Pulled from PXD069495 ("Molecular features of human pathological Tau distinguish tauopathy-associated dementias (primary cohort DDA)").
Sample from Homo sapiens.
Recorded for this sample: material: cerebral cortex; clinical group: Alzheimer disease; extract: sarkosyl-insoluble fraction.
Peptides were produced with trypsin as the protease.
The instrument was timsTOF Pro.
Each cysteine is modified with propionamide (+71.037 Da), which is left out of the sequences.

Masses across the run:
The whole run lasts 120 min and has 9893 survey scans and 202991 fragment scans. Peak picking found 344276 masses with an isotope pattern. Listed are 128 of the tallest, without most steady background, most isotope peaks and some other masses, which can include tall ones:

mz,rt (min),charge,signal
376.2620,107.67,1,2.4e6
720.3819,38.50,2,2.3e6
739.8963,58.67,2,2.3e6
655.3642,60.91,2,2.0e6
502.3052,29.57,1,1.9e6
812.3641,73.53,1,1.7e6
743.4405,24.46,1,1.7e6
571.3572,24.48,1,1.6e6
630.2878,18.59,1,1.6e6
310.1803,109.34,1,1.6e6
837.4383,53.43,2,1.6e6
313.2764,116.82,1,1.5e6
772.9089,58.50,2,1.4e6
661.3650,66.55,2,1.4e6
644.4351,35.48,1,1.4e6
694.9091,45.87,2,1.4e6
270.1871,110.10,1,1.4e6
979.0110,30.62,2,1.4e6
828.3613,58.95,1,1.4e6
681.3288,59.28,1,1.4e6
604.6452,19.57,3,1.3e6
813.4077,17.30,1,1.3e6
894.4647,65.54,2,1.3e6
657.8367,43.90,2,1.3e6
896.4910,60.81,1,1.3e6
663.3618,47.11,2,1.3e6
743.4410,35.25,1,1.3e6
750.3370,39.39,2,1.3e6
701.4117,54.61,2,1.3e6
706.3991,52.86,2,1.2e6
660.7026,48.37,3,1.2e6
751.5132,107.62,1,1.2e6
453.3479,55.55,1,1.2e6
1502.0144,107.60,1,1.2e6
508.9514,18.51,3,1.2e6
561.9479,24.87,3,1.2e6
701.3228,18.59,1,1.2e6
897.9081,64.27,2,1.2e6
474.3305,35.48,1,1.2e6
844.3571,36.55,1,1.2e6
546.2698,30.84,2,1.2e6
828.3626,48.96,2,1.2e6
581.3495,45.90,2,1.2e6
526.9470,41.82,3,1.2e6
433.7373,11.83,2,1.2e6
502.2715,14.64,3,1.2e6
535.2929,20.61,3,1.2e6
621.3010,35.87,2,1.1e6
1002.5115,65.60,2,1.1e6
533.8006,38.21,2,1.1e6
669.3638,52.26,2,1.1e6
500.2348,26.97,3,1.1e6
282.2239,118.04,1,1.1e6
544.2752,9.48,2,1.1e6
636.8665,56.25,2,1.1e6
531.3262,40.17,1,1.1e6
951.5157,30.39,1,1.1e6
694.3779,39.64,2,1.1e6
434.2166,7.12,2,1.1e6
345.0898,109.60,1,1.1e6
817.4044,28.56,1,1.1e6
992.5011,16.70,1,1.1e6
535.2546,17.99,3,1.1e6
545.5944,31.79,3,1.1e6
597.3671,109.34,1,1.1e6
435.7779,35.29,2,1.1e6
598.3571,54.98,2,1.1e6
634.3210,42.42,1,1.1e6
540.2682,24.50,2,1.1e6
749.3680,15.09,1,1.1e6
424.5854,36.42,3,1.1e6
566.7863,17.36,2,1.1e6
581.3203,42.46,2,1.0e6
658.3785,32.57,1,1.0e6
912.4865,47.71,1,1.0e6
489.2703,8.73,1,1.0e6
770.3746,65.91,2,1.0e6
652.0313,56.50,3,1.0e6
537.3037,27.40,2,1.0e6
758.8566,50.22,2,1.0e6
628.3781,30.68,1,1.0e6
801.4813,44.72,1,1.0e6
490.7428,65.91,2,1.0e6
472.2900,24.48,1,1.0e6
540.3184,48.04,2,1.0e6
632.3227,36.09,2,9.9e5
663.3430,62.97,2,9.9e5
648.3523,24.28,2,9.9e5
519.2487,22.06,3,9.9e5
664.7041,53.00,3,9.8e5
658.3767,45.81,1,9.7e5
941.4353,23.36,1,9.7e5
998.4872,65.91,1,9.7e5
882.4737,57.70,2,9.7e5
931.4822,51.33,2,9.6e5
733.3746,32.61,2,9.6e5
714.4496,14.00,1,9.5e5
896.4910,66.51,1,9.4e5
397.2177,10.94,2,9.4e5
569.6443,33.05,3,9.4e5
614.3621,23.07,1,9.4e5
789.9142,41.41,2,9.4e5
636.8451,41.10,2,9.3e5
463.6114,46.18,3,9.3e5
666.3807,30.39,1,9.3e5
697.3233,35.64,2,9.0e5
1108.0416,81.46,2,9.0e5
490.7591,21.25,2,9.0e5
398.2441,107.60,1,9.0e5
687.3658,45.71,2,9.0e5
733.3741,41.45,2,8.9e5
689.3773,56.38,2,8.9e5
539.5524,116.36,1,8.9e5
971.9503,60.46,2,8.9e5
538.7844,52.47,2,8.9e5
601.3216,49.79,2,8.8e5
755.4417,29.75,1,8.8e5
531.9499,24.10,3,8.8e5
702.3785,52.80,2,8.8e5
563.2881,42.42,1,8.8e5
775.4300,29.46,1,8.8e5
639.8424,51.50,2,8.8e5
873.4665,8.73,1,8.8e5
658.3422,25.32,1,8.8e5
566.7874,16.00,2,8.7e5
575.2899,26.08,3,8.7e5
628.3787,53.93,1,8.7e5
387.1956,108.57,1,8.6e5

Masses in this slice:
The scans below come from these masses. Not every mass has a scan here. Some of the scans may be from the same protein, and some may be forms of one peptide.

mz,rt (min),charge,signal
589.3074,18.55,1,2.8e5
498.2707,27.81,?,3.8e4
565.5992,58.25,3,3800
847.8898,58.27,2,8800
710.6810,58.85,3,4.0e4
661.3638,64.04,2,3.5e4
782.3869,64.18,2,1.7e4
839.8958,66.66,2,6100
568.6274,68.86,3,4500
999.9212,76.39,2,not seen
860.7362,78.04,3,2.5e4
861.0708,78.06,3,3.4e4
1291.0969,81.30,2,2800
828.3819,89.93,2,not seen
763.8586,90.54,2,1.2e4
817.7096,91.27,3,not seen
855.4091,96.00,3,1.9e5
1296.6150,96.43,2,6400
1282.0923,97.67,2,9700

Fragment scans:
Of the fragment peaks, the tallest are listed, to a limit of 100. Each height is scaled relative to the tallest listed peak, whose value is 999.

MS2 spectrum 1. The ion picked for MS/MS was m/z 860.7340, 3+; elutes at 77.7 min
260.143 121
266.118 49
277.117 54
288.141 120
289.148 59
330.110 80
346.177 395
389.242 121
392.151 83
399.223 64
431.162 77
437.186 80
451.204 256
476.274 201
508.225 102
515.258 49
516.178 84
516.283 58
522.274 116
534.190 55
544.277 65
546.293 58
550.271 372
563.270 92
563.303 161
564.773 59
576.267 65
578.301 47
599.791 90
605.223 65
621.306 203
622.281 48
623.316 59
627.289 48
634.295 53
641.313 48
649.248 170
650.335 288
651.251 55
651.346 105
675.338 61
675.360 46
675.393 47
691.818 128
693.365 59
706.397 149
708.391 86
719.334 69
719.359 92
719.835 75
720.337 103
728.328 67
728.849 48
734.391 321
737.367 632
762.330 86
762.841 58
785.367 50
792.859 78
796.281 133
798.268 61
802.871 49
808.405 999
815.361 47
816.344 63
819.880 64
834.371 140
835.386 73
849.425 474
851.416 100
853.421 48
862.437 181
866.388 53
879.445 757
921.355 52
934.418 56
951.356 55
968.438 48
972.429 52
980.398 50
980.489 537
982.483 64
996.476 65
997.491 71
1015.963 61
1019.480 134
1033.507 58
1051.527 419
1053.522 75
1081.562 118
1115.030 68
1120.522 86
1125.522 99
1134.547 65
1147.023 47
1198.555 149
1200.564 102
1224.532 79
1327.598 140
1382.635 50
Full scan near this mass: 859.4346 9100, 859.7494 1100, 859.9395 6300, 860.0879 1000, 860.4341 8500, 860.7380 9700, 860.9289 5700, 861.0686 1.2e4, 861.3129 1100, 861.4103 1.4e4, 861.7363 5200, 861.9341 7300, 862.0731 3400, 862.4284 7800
Proposed peptide: LCYVALDFEQEM[Oxidation]ATAASSSSLEK (high, 99%)
Fragment annotation: a2+ 260.143, internal FE 277.117, b2+ 288.141, y3+ 389.242, internal VALD 399.223, internal CYV 437.186, b3+ 451.204, y4+ 476.274, internal CYVA 508.225, a4+ 522.274, internal EQEM[Oxidation] 534.190, b4+ 550.271, y5+ 563.303, y12++ 599.791, b5+ 621.306, y6+ 650.335, a6+ 706.397, y14-H2O++ 719.334, y7-H2O+ 719.359, y14-NH3++ 719.835, y7-NH3+ 720.337, y14++ 728.328, b6+ 734.391, y7+ 737.367, y15++ 792.859, y8+ 808.405, b7+ 849.425, y16++ 866.388, y9+ 879.445, y10+ 980.489, b8+ 996.476, y19++ 1015.963, y11-H2O+ 1033.507, y11+ 1051.527, y21-CH4SO++ 1115.030, b9+ 1125.522, y21++ 1147.023, y12+ 1198.555, y13+ 1327.598, b11+ 1382.635

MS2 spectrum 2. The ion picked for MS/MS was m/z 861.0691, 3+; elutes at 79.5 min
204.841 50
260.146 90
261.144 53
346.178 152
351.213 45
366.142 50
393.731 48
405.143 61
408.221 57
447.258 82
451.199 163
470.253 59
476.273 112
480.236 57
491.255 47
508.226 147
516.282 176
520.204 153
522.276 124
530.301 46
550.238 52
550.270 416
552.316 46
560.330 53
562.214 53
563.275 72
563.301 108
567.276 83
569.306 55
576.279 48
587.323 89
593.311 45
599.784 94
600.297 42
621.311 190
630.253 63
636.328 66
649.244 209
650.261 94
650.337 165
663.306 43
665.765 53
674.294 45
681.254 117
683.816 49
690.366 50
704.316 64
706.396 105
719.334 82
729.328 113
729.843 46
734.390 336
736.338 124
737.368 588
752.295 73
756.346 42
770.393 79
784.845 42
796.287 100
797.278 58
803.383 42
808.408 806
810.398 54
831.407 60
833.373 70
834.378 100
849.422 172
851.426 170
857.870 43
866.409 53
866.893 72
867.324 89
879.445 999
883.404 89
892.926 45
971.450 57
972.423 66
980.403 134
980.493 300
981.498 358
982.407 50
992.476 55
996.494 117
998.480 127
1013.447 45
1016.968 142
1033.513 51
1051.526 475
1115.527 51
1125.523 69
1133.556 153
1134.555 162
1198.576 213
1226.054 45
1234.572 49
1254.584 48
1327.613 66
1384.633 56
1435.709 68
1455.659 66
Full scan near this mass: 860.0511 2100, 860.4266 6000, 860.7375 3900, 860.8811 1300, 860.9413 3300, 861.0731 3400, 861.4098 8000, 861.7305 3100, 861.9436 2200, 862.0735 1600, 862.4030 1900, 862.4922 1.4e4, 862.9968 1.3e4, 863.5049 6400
Proposed peptide: LCYVALDFEQEM[Oxidation]ATAASSSSLEK as its M+1 isotope (fairly high, 85%)
Fragment annotation: a2+ 260.146, internal QEM[Oxidation] 405.143, internal YVAL 447.258, b3+ 451.199, y4+ 476.273, internal CYVA 508.226, internal DFEQ 520.204, a4+ 522.276, b4+ 550.270, y5+ 563.301, a5+ 593.311, y12++ 599.784, b5+ 621.311, y6+ 650.337, a6+ 706.396, y14-H2O++ 719.334, b6+ 734.390, y7+ 737.368, y8+ 808.408, b7-H2O+ 831.407, b7+ 849.422, y16-NH3++ 857.870, y9+ 879.445, y18-H2O++ 971.450, y10+ 980.493, y10+ 13C 981.498, b8+ 996.494, y11-H2O+ 1033.513, y11+ 1051.526, b9+ 1125.523, y12+ 1198.576, y13+ 1327.613, y14+ 1455.659

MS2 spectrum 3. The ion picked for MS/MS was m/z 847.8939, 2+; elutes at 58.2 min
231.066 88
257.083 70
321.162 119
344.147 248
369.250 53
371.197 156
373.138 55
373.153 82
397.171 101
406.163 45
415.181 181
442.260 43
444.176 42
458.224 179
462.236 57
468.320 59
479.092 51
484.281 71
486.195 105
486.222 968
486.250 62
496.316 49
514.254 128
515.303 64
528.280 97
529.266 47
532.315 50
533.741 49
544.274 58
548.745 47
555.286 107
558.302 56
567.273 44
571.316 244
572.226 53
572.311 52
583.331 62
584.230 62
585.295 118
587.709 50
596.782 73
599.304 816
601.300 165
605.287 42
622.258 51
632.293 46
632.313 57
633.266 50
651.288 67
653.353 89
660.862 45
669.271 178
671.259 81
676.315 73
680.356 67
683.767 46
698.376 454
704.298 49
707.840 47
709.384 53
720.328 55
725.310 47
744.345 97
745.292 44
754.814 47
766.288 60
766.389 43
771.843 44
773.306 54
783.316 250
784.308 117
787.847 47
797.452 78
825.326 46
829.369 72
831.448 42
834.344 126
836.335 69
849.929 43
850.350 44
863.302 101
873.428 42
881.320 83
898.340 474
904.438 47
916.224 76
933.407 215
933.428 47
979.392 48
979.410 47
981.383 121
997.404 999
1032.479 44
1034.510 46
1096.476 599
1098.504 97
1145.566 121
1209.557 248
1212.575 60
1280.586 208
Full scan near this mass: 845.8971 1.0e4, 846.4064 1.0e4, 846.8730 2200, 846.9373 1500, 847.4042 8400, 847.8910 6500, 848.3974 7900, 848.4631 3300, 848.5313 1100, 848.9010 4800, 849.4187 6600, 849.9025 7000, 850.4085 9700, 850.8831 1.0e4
Proposed peptide: DDIAALVVDNGSGM[Oxidation]CK (high, 99%)
Fragment annotation: b2+ 231.066, y2+ 321.162, b3+ 344.147, internal IAAL 369.250, b4-H2O+ 397.171, b4+ 415.181, a5+ 458.224, b5+ 486.222, y10++ 548.745, y11-NH3++ 596.782, b6+ 599.304, y11++ 605.287, y12-NH3++ 632.293, y6+ 669.271, y13++ 676.315, b7-H2O+ 680.356, b7+ 698.376, y7-NH3+ 766.288, y7+ 783.316, b8+ 797.452, y8-CH4SO+ 834.344, y8-NH3+ 881.320, y8+ 898.340, y9-CH4SO+ 933.407, y9-H2O+ 979.392, y9+ 997.404, y10-CH4SO+ 1032.479, y10+ 1096.476, y11-CH4SO+ 1145.566, y11+ 1209.557, y12+ 1280.586

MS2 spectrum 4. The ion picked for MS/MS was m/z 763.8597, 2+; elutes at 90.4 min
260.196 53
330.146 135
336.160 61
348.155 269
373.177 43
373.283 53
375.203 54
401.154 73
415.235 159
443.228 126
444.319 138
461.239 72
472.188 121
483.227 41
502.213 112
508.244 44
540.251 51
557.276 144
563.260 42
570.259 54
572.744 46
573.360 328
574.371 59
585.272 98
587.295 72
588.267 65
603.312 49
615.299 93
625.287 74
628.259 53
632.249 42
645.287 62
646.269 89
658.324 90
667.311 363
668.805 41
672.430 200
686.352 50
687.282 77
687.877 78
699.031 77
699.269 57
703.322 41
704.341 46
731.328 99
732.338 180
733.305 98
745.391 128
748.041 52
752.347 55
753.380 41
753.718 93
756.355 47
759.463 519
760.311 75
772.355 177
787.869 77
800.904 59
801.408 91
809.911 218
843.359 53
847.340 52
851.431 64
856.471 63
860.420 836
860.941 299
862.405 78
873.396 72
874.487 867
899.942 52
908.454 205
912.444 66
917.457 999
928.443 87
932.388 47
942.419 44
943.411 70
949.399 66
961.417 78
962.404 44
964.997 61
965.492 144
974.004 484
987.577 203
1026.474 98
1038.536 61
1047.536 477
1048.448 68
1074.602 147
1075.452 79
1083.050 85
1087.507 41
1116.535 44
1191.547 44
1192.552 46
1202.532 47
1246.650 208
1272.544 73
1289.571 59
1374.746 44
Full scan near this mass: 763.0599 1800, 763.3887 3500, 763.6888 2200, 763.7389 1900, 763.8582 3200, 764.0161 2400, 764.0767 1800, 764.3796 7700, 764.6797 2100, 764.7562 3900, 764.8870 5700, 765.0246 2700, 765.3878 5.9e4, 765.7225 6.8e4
Proposed peptide: CPEALFQPSFLGM[Oxidation] (fairly high, 90%)
Fragment annotation: y3+ 336.160, b3+ 401.154, b4+ 472.188, y4+ 483.227, a5+ 557.276, y5+ 570.259, b5+ 585.272, y6-CH4SO+ 603.312, y6+ 667.311, a6+ 704.341, b6+ 732.338, b7-NH3+ 843.359, b9-H2O+ 1026.474, b10+ 1191.547, b10+ 13C 1192.552

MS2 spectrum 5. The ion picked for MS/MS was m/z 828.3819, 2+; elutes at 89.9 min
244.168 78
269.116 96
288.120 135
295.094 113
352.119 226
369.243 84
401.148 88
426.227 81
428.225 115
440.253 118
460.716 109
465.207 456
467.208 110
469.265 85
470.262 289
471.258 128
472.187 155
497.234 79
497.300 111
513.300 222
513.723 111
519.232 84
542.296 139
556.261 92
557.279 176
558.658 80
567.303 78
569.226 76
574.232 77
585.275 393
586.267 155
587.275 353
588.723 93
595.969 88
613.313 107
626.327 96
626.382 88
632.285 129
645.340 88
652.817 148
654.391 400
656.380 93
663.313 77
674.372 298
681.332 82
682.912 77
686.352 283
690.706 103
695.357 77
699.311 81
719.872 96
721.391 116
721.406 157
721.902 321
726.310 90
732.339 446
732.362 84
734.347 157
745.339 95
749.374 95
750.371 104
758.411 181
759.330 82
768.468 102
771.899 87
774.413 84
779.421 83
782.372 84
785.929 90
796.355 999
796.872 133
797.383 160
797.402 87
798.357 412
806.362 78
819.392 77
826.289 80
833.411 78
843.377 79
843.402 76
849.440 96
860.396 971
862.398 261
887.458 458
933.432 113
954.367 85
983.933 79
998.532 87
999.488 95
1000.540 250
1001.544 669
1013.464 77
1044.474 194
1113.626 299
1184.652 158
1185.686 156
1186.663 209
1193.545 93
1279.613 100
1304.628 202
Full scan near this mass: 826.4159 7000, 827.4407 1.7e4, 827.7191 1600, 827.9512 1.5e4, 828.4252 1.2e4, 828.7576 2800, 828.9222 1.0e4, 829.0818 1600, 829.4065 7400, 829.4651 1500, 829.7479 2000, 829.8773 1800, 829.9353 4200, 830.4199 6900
Against scan 4, the neutral mass is about 129.04 Da heavier. Shared peaks include that scan's b3+, b4+, b5+ and b6+. Moved by the same mass: scan 4's y3+ to 465.207 (y4+ here), y5+ to 699.311 (y6+ here), y6+ to 796.355 (y7+ here).
Proposed peptide: CPEALFQPSFLGM[Oxidation]E (high, 99%)
Fragment annotation: y3-CH4SO+ 288.120, y2+ 295.094, y3+ 352.119, b3+ 401.148, y4+ 465.207, b4+ 472.187, a5+ 557.279, b5+ 585.275, internal PEALFQ 686.352, y6+ 699.311, b6+ 732.339, y7-CH4SO+ 732.362, y7+ 796.355, b7-NH3+ 843.377, b7+ 860.396, b9+ 1044.474, b11+ 1304.628

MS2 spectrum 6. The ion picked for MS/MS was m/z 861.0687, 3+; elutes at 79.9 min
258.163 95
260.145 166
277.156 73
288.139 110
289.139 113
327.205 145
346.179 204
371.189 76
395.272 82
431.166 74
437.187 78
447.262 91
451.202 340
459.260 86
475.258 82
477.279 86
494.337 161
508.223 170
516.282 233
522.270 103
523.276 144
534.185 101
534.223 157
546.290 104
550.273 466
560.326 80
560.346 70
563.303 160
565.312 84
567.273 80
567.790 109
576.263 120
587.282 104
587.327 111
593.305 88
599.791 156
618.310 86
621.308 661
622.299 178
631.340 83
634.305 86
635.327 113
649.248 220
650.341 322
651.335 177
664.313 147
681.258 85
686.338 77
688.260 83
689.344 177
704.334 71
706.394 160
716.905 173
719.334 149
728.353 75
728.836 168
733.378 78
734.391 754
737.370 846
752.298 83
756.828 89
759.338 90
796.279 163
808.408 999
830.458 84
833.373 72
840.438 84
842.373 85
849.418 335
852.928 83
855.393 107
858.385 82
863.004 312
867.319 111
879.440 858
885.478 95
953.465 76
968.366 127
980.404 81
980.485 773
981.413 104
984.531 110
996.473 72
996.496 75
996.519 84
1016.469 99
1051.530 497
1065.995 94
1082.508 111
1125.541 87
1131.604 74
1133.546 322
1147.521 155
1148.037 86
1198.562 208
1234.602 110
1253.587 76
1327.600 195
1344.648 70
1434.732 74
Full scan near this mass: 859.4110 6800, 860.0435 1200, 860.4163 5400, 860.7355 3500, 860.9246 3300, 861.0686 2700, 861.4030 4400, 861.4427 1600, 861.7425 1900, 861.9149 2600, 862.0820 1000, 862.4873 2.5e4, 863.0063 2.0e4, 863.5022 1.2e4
Proposed peptide: LCYVALDFEQEM[Oxidation]ATAASSSSLEK as its M+1 isotope (medium, 80%); or LCYVALDFEQ[Deamidated]EM[Oxidation]ATAASSSSLEK (very low, 10%)
The extra dalton could be deamidation or an isotope peak.
Fragment annotation, taking the likeliest candidate: a2+ 260.145, b2+ 288.139, internal CYV 437.187, internal YVAL 447.262, b3+ 451.202, internal CYVA 508.223, internal EQEM[Oxidation] 534.185, internal FEQE 534.223, b4+ 550.273, y5+ 563.303, y12-CH4SO++ 567.790, y12++ 599.791, b5+ 621.308, y6+ 650.341, y13++ 664.313, a6+ 706.394, y14-H2O++ 719.334, b6+ 734.391, y7+ 737.370, y8+ 808.408, b7+ 849.418, y9+ 879.440, y10+ 980.485, b8+ 996.496, y11+ 1051.530, b9+ 1125.541, y12+ 1198.562, b10+ 1253.587, y13+ 1327.600

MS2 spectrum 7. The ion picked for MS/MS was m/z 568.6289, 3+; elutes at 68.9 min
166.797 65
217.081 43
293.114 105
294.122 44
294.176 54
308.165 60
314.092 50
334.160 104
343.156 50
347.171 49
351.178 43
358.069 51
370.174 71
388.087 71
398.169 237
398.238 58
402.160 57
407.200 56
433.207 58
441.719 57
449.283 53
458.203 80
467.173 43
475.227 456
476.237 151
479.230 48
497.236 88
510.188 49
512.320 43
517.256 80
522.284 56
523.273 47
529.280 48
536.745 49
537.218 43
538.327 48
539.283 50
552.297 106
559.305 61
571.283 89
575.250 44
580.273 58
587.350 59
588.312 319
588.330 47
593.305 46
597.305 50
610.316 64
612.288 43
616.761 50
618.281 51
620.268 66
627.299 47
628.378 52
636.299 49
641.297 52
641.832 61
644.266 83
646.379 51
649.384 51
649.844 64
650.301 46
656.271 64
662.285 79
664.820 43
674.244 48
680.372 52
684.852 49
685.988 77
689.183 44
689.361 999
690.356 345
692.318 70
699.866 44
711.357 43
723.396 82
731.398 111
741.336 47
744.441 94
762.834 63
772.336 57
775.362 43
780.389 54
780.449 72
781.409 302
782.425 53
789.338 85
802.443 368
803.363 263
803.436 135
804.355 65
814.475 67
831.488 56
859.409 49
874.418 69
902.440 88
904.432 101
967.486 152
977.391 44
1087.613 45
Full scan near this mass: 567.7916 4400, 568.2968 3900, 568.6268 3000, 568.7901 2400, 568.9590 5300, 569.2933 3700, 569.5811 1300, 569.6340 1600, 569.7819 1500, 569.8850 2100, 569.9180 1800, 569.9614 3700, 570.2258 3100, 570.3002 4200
Proposed peptide: YELPDGQVITIGNER (high, 99%)
Fragment annotation: b2+ 293.114, internal PDGQ 398.169, internal GQVI 398.238, y4-NH3+ 458.203, y4+ 475.227, internal PDGQV 497.236, y5-NH3+ 571.283, y5+ 588.312, b5+ 618.281, y12++ 649.844, y6+ 689.361, a7+ 775.362, y7+ 802.443, b7+ 803.363, b8+ 902.440

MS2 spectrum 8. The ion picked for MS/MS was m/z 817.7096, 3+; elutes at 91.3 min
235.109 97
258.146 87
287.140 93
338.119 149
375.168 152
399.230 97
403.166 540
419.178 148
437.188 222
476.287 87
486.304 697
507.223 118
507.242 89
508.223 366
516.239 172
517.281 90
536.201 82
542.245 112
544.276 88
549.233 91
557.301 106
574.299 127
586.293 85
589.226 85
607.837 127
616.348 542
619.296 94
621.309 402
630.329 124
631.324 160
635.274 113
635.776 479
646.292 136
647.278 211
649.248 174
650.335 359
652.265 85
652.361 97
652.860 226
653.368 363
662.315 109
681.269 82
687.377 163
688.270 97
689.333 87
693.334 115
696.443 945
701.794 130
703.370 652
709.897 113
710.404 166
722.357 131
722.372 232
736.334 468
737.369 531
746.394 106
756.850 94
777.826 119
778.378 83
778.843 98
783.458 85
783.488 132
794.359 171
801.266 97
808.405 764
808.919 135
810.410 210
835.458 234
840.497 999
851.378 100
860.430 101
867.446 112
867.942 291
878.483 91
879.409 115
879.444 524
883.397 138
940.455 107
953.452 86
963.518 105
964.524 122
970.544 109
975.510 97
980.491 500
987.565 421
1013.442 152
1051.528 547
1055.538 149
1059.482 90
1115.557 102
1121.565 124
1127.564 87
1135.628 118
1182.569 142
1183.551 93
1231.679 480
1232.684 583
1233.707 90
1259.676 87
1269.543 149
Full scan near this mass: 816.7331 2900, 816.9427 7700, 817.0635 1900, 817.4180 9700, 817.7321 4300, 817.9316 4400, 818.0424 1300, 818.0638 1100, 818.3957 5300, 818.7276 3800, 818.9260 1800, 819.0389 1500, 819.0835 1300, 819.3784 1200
Compared with scan 1, this peptide measures about 129.07 Da lighter. Recurring here: scan 1's y6+, y7+, y8+, y9+, y10+ and y11+.
Proposed peptide: CYVALDFEQEMATAASSSSLEK (high, 99%)
Fragment annotation: y2-H2O+ 258.146, b2+ 338.119, internal MATA 375.168, b3-H2O+ 419.178, b3+ 437.188, b4+ 508.223, b5+ 621.309, y6+ 650.335, b6+ 736.334, y7+ 737.369, y8+ 808.405, y9+ 879.444, b7+ 883.397, y10+ 980.491, y11+ 1051.528, y12+ 1182.569, b10+ 1269.543

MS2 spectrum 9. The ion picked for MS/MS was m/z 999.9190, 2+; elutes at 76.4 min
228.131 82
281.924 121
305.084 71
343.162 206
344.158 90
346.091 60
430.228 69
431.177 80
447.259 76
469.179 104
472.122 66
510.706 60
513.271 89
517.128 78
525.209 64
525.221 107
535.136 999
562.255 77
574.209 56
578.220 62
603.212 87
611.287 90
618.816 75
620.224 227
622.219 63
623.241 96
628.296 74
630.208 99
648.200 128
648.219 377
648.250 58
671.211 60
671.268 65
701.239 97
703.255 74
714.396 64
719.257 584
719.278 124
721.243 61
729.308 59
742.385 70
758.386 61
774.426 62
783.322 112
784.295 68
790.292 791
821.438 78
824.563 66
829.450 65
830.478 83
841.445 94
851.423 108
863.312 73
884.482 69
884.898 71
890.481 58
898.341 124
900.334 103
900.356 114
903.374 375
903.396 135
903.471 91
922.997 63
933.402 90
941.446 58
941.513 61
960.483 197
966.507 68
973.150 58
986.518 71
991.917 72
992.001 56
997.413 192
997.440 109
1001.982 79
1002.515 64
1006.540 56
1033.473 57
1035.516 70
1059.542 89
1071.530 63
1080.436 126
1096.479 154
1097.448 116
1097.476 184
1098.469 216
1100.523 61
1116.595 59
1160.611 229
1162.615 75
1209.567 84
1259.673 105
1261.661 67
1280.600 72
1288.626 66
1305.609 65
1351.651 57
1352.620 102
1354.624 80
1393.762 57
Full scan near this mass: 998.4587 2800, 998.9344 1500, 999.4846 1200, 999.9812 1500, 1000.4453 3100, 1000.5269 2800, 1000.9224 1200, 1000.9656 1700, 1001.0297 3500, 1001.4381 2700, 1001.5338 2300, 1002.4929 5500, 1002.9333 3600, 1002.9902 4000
Compared with scan 3, the neutral mass is about 304.05 Da heavier. Recurring here: scan 3's y7+, y8+, y9+, y10+, y11+ and y12+. Moved by the same mass: that scan's b6+ to 903.374 (b8+ here).
Proposed peptide: [Acetyl]-M[Oxidation]DDDIAALVVDNGSGM[Oxidation]CK (fairly high, 90%)
Fragment annotation: b2+ 305.084, internal DDD 346.091, b4-H2O+ 517.128, y4+ 525.221, b4+ 535.136, a5+ 620.224, b5-H2O+ 630.208, b5+ 648.219, b6-H2O+ 701.239, b6+ 719.257, y7+ 783.322, b7+ 790.292, y8+ 898.341, b8+ 903.374, y9+ 997.413, y10+ 1096.479, y10+ 13C 1097.476, y11+ 1209.567, y12+ 1280.600, y13+ 1351.651
Likely also present: DVQIGDIVTVGECRPLSK, charge 2, m/z 1000.52; its peaks: b3+ 343.162, b5+ 513.271, b6+ 628.296, y7+ 903.471, y10+ 1160.611

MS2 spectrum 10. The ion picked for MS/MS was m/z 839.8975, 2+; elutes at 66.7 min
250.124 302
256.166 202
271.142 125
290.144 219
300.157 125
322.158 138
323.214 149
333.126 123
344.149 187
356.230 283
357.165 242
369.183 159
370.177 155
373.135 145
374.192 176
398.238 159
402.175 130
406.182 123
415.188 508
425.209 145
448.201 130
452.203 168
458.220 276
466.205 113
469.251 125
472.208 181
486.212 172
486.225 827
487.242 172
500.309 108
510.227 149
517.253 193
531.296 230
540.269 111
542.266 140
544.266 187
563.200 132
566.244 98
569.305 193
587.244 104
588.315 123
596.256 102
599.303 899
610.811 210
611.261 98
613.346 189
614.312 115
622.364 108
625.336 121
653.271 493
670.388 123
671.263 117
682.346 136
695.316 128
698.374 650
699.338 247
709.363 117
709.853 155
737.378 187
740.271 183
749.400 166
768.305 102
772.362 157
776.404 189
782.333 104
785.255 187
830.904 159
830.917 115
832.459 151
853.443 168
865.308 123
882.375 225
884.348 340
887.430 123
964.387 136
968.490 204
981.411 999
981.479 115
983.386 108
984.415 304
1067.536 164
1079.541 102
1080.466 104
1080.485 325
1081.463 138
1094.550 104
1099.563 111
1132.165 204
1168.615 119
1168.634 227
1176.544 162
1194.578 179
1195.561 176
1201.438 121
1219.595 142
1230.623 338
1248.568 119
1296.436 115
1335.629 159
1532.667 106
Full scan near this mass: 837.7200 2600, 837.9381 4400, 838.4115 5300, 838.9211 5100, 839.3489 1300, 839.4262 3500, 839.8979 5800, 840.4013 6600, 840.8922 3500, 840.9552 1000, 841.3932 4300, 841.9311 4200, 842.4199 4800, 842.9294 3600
Relative to scan 3, this peptide measures about 15.99 Da lighter. The peaks in common include scan 3's b3+, b4+, b5+, b6+ and b7+. Moved by the same mass: scan 3's y6+ to 653.271, y9+ to 981.411, y10+ to 1080.485.
Proposed peptide: DDIAALVVDNGSGMCK (fairly high, 95%); or DDIAALVVNDGSGMCK (very low, 5%)
The peaks leave doubt about the order of one residue pair.
Fragment annotation, taking the likeliest candidate: internal IAA 256.166, internal DIA 300.157, internal GSGM 333.126, b3+ 344.149, b4+ 415.188, y3+ 452.203, b5+ 486.225, y5+ 596.256, b6+ 599.303, y6+ 653.271, b7+ 698.374, y8-NH3+ 865.308, y9-NH3+ 964.387, y9+ 981.411, y10+ 1080.485, y11-NH3+ 1176.544, y13+ 1335.629, b15+ 1532.667

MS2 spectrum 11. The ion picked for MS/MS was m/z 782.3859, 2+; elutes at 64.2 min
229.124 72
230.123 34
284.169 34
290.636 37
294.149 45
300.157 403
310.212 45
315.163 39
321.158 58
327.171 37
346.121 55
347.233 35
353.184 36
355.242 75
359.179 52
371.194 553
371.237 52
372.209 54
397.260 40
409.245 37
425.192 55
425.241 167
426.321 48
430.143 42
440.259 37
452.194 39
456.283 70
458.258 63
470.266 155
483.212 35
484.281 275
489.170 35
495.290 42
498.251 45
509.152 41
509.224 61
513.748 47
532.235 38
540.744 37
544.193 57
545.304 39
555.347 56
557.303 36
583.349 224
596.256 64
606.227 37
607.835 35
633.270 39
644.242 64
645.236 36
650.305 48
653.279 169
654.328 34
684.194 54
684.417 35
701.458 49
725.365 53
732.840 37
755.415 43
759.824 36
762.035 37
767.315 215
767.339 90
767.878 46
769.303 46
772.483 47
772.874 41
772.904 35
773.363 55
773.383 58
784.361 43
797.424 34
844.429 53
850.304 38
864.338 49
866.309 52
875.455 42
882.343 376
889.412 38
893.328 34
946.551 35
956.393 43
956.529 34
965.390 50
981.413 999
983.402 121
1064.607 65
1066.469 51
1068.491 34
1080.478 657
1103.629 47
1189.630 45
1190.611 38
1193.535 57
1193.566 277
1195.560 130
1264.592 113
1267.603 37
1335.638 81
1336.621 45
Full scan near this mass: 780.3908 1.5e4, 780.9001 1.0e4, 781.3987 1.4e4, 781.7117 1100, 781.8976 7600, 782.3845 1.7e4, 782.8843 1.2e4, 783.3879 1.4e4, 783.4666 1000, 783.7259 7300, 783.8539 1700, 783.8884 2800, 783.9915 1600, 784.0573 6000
Compared with scan 10, the neutral mass is about 115.02 Da lighter. The peaks in common include scan 10's y3+, y5+, y6+, y9+, y10+ and y13+. Moved by the same mass: scan 10's b4+ to 300.157 (b3+ here), b5+ to 371.194 (b4+ here), b6+ to 484.281 (b5+ here), b7+ to 583.349 (b6+ here).
Proposed peptide: DIAALVVDNGSGMCK (high, 99%)
Fragment annotation: b3+ 300.157, y2+ 321.158, b4-H2O+ 353.184, b4+ 371.194, y3+ 452.194, a5+ 456.283, b5+ 484.281, y4+ 509.224, y10-NH3++ 532.235, y10++ 540.744, a6+ 555.347, b6+ 583.349, y5+ 596.256, y6+ 653.279, y7+ 767.315, prec-H2O++ 773.383, y8-H2O+ 864.338, y8+ 882.343, y9+ 981.413, y10+ 1080.478, y11+ 1193.566, y12+ 1264.592, y13+ 1335.638

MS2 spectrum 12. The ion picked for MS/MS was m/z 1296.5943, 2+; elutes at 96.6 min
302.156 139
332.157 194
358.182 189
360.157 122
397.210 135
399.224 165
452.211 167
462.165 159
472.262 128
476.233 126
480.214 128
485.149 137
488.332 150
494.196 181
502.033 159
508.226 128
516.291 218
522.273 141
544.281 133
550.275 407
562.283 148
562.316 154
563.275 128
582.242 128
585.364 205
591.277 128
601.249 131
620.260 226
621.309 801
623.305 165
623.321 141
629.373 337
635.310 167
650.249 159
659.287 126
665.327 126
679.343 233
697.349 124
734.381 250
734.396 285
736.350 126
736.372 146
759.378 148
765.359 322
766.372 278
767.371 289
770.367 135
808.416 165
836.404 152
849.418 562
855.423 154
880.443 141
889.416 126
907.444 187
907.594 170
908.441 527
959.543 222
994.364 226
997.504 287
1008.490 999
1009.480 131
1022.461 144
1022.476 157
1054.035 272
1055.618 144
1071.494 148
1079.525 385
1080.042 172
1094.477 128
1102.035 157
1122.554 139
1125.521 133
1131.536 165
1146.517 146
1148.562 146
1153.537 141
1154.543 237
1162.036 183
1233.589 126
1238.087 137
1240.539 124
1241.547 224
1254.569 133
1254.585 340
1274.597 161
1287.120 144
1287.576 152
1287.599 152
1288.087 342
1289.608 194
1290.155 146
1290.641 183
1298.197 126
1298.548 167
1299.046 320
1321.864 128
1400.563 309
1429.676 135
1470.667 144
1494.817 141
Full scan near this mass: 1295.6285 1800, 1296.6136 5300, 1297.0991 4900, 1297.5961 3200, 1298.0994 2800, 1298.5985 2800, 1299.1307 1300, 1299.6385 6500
Compared with scan 1, this peptide measures about 11.99 Da heavier. Shared peaks include that scan's b4+, b5+, b6+, b7+ and b9+.
Proposed peptide: LCYVALDFEQEMATAASSSSLEK[Formyl] (medium, 75%)
Fragment annotation: y3-H2O+ 399.224, internal CYVA 508.226, a4+ 522.273, b4+ 550.275, b5+ 621.309, b6+ 734.396, y7+ 765.359, y8+ 836.404, b7+ 849.418, y9-H2O+ 889.416, y9+ 907.444, y10+ 1008.490, y20++ 1071.494, y11+ 1079.525, b9+ 1125.521, prec-H2O++ 1287.599, prec-NH3++ 1288.087

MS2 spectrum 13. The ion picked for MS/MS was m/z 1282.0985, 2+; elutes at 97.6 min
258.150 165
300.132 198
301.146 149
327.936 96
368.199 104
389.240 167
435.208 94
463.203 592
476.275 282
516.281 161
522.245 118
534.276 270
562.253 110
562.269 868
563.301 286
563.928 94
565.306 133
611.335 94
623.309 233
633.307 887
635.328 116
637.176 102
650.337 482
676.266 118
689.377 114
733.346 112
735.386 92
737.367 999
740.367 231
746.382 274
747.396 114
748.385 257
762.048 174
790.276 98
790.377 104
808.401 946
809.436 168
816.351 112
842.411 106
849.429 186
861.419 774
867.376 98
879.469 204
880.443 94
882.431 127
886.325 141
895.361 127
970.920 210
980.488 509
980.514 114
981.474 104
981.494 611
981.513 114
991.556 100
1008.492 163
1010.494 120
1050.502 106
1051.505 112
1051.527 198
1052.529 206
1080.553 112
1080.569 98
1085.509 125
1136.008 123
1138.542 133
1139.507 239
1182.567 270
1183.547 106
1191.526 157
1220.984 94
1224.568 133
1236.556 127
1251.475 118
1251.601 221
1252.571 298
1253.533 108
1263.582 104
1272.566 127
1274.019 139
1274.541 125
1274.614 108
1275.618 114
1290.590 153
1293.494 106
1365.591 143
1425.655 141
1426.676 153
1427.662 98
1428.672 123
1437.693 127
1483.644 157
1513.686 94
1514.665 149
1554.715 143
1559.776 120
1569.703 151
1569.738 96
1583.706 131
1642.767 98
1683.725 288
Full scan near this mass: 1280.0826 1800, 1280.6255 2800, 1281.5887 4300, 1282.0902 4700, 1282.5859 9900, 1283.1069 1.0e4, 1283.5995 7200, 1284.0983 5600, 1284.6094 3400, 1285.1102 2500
Relative to scan 1, this peptide measures about 17.00 Da lighter. Recurring here: scan 1's y3+, y4+, y5+, y6+, y7+, y8+, y10+ and y11+.
Proposed peptide: LCYVALDFEQ[Ammonia-loss]EM[Oxidation]ATAASSSSLEK (medium, 70%)
Fragment annotation: y2-H2O+ 258.150, y3+ 389.240, y4+ 476.275, y5+ 563.301, y6-NH3+ 633.307, y6+ 650.337, y7+ 737.367, y8+ 808.401, b7+ 849.429, y9-H2O+ 861.419, y10+ 980.488, y10+ 13C 981.494, y11+ 1051.527, y11+ 13C 1052.529, b10+ 1236.556, b11+ 1365.591, b13+ 1583.706

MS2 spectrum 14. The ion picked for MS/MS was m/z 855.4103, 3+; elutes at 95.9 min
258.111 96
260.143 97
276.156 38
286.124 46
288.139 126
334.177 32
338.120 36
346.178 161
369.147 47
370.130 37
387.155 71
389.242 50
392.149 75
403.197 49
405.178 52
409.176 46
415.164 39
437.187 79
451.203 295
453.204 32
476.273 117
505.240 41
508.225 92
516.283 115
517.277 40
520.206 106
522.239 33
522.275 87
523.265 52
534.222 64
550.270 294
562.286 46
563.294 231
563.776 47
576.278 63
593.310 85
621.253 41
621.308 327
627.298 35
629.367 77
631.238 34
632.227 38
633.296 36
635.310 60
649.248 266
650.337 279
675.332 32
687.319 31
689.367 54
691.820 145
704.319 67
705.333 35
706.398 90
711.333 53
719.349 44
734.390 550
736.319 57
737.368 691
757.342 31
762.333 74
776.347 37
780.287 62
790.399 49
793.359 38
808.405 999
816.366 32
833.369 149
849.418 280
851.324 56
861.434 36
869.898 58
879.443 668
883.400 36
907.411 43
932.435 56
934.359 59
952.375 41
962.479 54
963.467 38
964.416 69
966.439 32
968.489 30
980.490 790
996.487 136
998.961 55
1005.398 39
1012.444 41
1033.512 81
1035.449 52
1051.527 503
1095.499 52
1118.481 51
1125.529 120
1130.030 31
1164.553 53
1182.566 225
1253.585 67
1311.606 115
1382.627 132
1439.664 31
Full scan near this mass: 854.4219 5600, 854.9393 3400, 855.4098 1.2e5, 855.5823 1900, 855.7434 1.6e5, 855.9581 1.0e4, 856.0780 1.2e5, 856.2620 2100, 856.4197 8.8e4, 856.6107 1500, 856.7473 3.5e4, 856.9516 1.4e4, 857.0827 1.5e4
Compared with scan 1, the neutral mass is about 15.97 Da lighter. Recurring here: scan 1's y3+, y4+, y6+, y7+, y8+, y9+, y10+ and y11+. Shifted by that mass: that scan's y12+ to 1182.566, y13+ to 1311.606.
Proposed peptide: LCYVALDFEQEMATAASSSSLEK (high, 99%)
Fragment annotation: a2+ 260.143, y2+ 276.156, b2+ 288.139, internal YVA 334.177, internal CY 338.120, y3+ 389.242, internal DFE 392.149, internal FEQ 405.178, internal CYV 437.187, b3+ 451.203, y4+ 476.273, internal CYVA 508.225, internal DFEQ 520.206, a4+ 522.275, internal FEQE 534.222, b4+ 550.270, a5+ 593.310, b5+ 621.308, y6+ 650.337, y20+++ 705.333, a6+ 706.398, y14-H2O++ 711.333, b6+ 734.390, y7+ 737.368, y15-NH3++ 776.347, y8-H2O+ 790.399, y8+ 808.405, b7+ 849.418, y9-H2O+ 861.434, y9+ 879.443, y10-H2O+ 962.479, y10-NH3+ 963.467, a8+ 968.489, y10+ 980.490, b8+ 996.487, y19-H2O++ 998.961, y11-H2O+ 1033.512, y11+ 1051.527, b9+ 1125.529, y21-H2O++ 1130.030, y12-H2O+ 1164.553, y12+ 1182.566, b10+ 1253.585, y13+ 1311.606, b11+ 1382.627, y14+ 1439.664

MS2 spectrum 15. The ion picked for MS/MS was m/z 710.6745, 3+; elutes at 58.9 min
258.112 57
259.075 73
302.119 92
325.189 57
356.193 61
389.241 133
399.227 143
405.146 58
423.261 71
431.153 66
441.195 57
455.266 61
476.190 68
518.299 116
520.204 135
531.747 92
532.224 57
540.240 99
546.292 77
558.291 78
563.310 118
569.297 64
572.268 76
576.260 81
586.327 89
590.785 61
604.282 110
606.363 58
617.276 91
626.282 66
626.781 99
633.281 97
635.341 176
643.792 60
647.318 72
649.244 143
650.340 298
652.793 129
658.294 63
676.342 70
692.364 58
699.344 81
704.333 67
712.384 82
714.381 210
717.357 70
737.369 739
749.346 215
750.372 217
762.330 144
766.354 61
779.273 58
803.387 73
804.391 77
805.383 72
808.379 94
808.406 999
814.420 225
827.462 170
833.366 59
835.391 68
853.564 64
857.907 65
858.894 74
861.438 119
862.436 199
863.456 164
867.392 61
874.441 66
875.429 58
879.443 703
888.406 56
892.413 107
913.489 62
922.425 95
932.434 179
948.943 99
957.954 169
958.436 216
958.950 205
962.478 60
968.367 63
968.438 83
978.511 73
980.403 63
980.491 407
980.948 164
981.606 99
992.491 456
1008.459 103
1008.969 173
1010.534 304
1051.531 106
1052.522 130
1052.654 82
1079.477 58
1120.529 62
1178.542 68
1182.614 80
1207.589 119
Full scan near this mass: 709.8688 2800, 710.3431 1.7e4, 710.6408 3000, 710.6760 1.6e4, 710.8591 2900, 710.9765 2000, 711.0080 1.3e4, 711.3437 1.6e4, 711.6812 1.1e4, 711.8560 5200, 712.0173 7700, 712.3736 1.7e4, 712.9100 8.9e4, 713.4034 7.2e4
Compared with scan 1, the neutral mass is about 450.18 Da lighter. The peaks in common include scan 1's y3+, y5+, y6+, y7+, y8+, y9+, y10+ and y11+. Shifted by that mass: that scan's b8+ to 546.292 (b5+ here).
Proposed peptide: VALDFEQEM[Oxidation]ATAASSSSLEK (high, 99%)
Fragment annotation: y3+ 389.241, b4+ 399.227, internal QEM[Oxidation] 405.146, a5+ 518.299, internal DFEQ 520.204, b5+ 546.292, y5+ 563.310, y12-H2O++ 590.785, y6+ 650.340, y7+ 737.369, b7+ 803.387, y8+ 808.406, y9-H2O+ 861.438, y9+ 879.443, b8+ 932.434, y10-H2O+ 962.478, y10+ 980.491, y11+ 1051.531, b9+ 1079.477

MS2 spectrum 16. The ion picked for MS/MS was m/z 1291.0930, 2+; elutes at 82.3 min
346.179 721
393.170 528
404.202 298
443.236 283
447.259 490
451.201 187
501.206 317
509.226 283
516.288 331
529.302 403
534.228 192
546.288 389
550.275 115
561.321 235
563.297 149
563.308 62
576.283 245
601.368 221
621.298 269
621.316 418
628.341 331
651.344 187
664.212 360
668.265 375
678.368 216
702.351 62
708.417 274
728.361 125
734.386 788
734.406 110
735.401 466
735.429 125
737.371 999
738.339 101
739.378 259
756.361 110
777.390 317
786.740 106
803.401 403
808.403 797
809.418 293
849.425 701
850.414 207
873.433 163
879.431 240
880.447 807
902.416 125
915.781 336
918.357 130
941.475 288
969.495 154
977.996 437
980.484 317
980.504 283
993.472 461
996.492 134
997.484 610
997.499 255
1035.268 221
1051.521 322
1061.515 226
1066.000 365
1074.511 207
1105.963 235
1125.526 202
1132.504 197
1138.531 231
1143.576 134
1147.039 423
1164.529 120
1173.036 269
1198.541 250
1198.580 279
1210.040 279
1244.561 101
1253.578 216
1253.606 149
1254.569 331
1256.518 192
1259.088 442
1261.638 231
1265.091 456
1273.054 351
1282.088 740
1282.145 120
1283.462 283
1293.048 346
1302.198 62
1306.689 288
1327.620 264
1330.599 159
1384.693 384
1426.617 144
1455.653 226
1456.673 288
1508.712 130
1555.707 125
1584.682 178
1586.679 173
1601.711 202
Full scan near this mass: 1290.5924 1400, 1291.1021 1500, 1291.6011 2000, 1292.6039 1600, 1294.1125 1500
Proposed peptide: LCYVALDFEQEM[Oxidation]ATAASSSSLEK as its M+1 isotope (low, 55%); or LCYVALDFEQ[Deamidated]EM[Oxidation]ATAASSSSLEK (very low, 30%)
The extra dalton could be deamidation or an isotope peak.
Fragment annotation, taking the likeliest candidate: internal YVAL 447.259, b3+ 451.201, b4+ 550.275, y5+ 563.308, b5+ 621.298, b6+ 734.386, y7+ 737.371, y8+ 808.403, b7+ 849.425, y9+ 879.431, y10+ 980.484, b8+ 996.492, b8+ 13C 997.499, y11+ 1051.521, b9+ 1125.526, y21-NH3++ 1138.531, y21++ 1147.039, y12+ 1198.580, b10+ 1253.578, prec-NH3++ 1282.088, y13+ 1327.620, y14+ 1455.653, y15+ 1584.682

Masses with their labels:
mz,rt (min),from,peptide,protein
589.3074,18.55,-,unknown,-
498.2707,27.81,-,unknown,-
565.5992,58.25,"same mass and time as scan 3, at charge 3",DDIAALVVDNGSGM[Oxidation]CK,ACTB
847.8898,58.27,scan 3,DDIAALVVDNGSGM[Oxidation]CK,ACTB
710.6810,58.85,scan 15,VALDFEQEM[Oxidation]ATAASSSSLEK,ACTB (or a close relative)
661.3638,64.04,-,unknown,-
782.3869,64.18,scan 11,DIAALVVDNGSGMCK,ACTB
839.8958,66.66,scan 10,DDIAALVVDNGSGMCK,ACTB
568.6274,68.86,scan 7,YELPDGQVITIGNER,ACTB (or a close relative)
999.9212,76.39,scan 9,[Acetyl]-M[Oxidation]DDDIAALVVDNGSGM[Oxidation]CK,ACTB
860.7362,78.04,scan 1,LCYVALDFEQEM[Oxidation]ATAASSSSLEK,ACTB (or a close relative)
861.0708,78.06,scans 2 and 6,LCYVALDFEQEM[Oxidation]ATAASSSSLEK as its M+1 isotope,ACTB (or a close relative)
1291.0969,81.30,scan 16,LCYVALDFEQEM[Oxidation]ATAASSSSLEK as its M+1 isotope (uncertain),ACTB (or a close relative)
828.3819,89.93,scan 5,CPEALFQPSFLGM[Oxidation]E,ACTB (or a close relative)
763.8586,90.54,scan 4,CPEALFQPSFLGM[Oxidation],ACTB (or a close relative)
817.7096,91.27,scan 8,CYVALDFEQEMATAASSSSLEK,ACTB (or a close relative)
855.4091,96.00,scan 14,LCYVALDFEQEMATAASSSSLEK,ACTB (or a close relative)
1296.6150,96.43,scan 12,LCYVALDFEQEMATAASSSSLEK[Formyl] (uncertain),"ACTB (or a close relative), if the peptide is right"
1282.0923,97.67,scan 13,LCYVALDFEQ[Ammonia-loss]EM[Oxidation]ATAASSSSLEK (uncertain),"ACTB (or a close relative), if the peptide is right"

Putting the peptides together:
- Scans 1, 2, 3, 4, 5, 6, 7, 8, 9, 10, 11, 14, 15 and 16: 9 peptides of Actin, cytoplasmic 1 (ACTB, P60709). These scans cover residues 1-18, 216-238, 240-254 and 257-270 of its 375 residues. 6 of the peptides could also come from a close relative. Scans 12 and 13 may belong here too.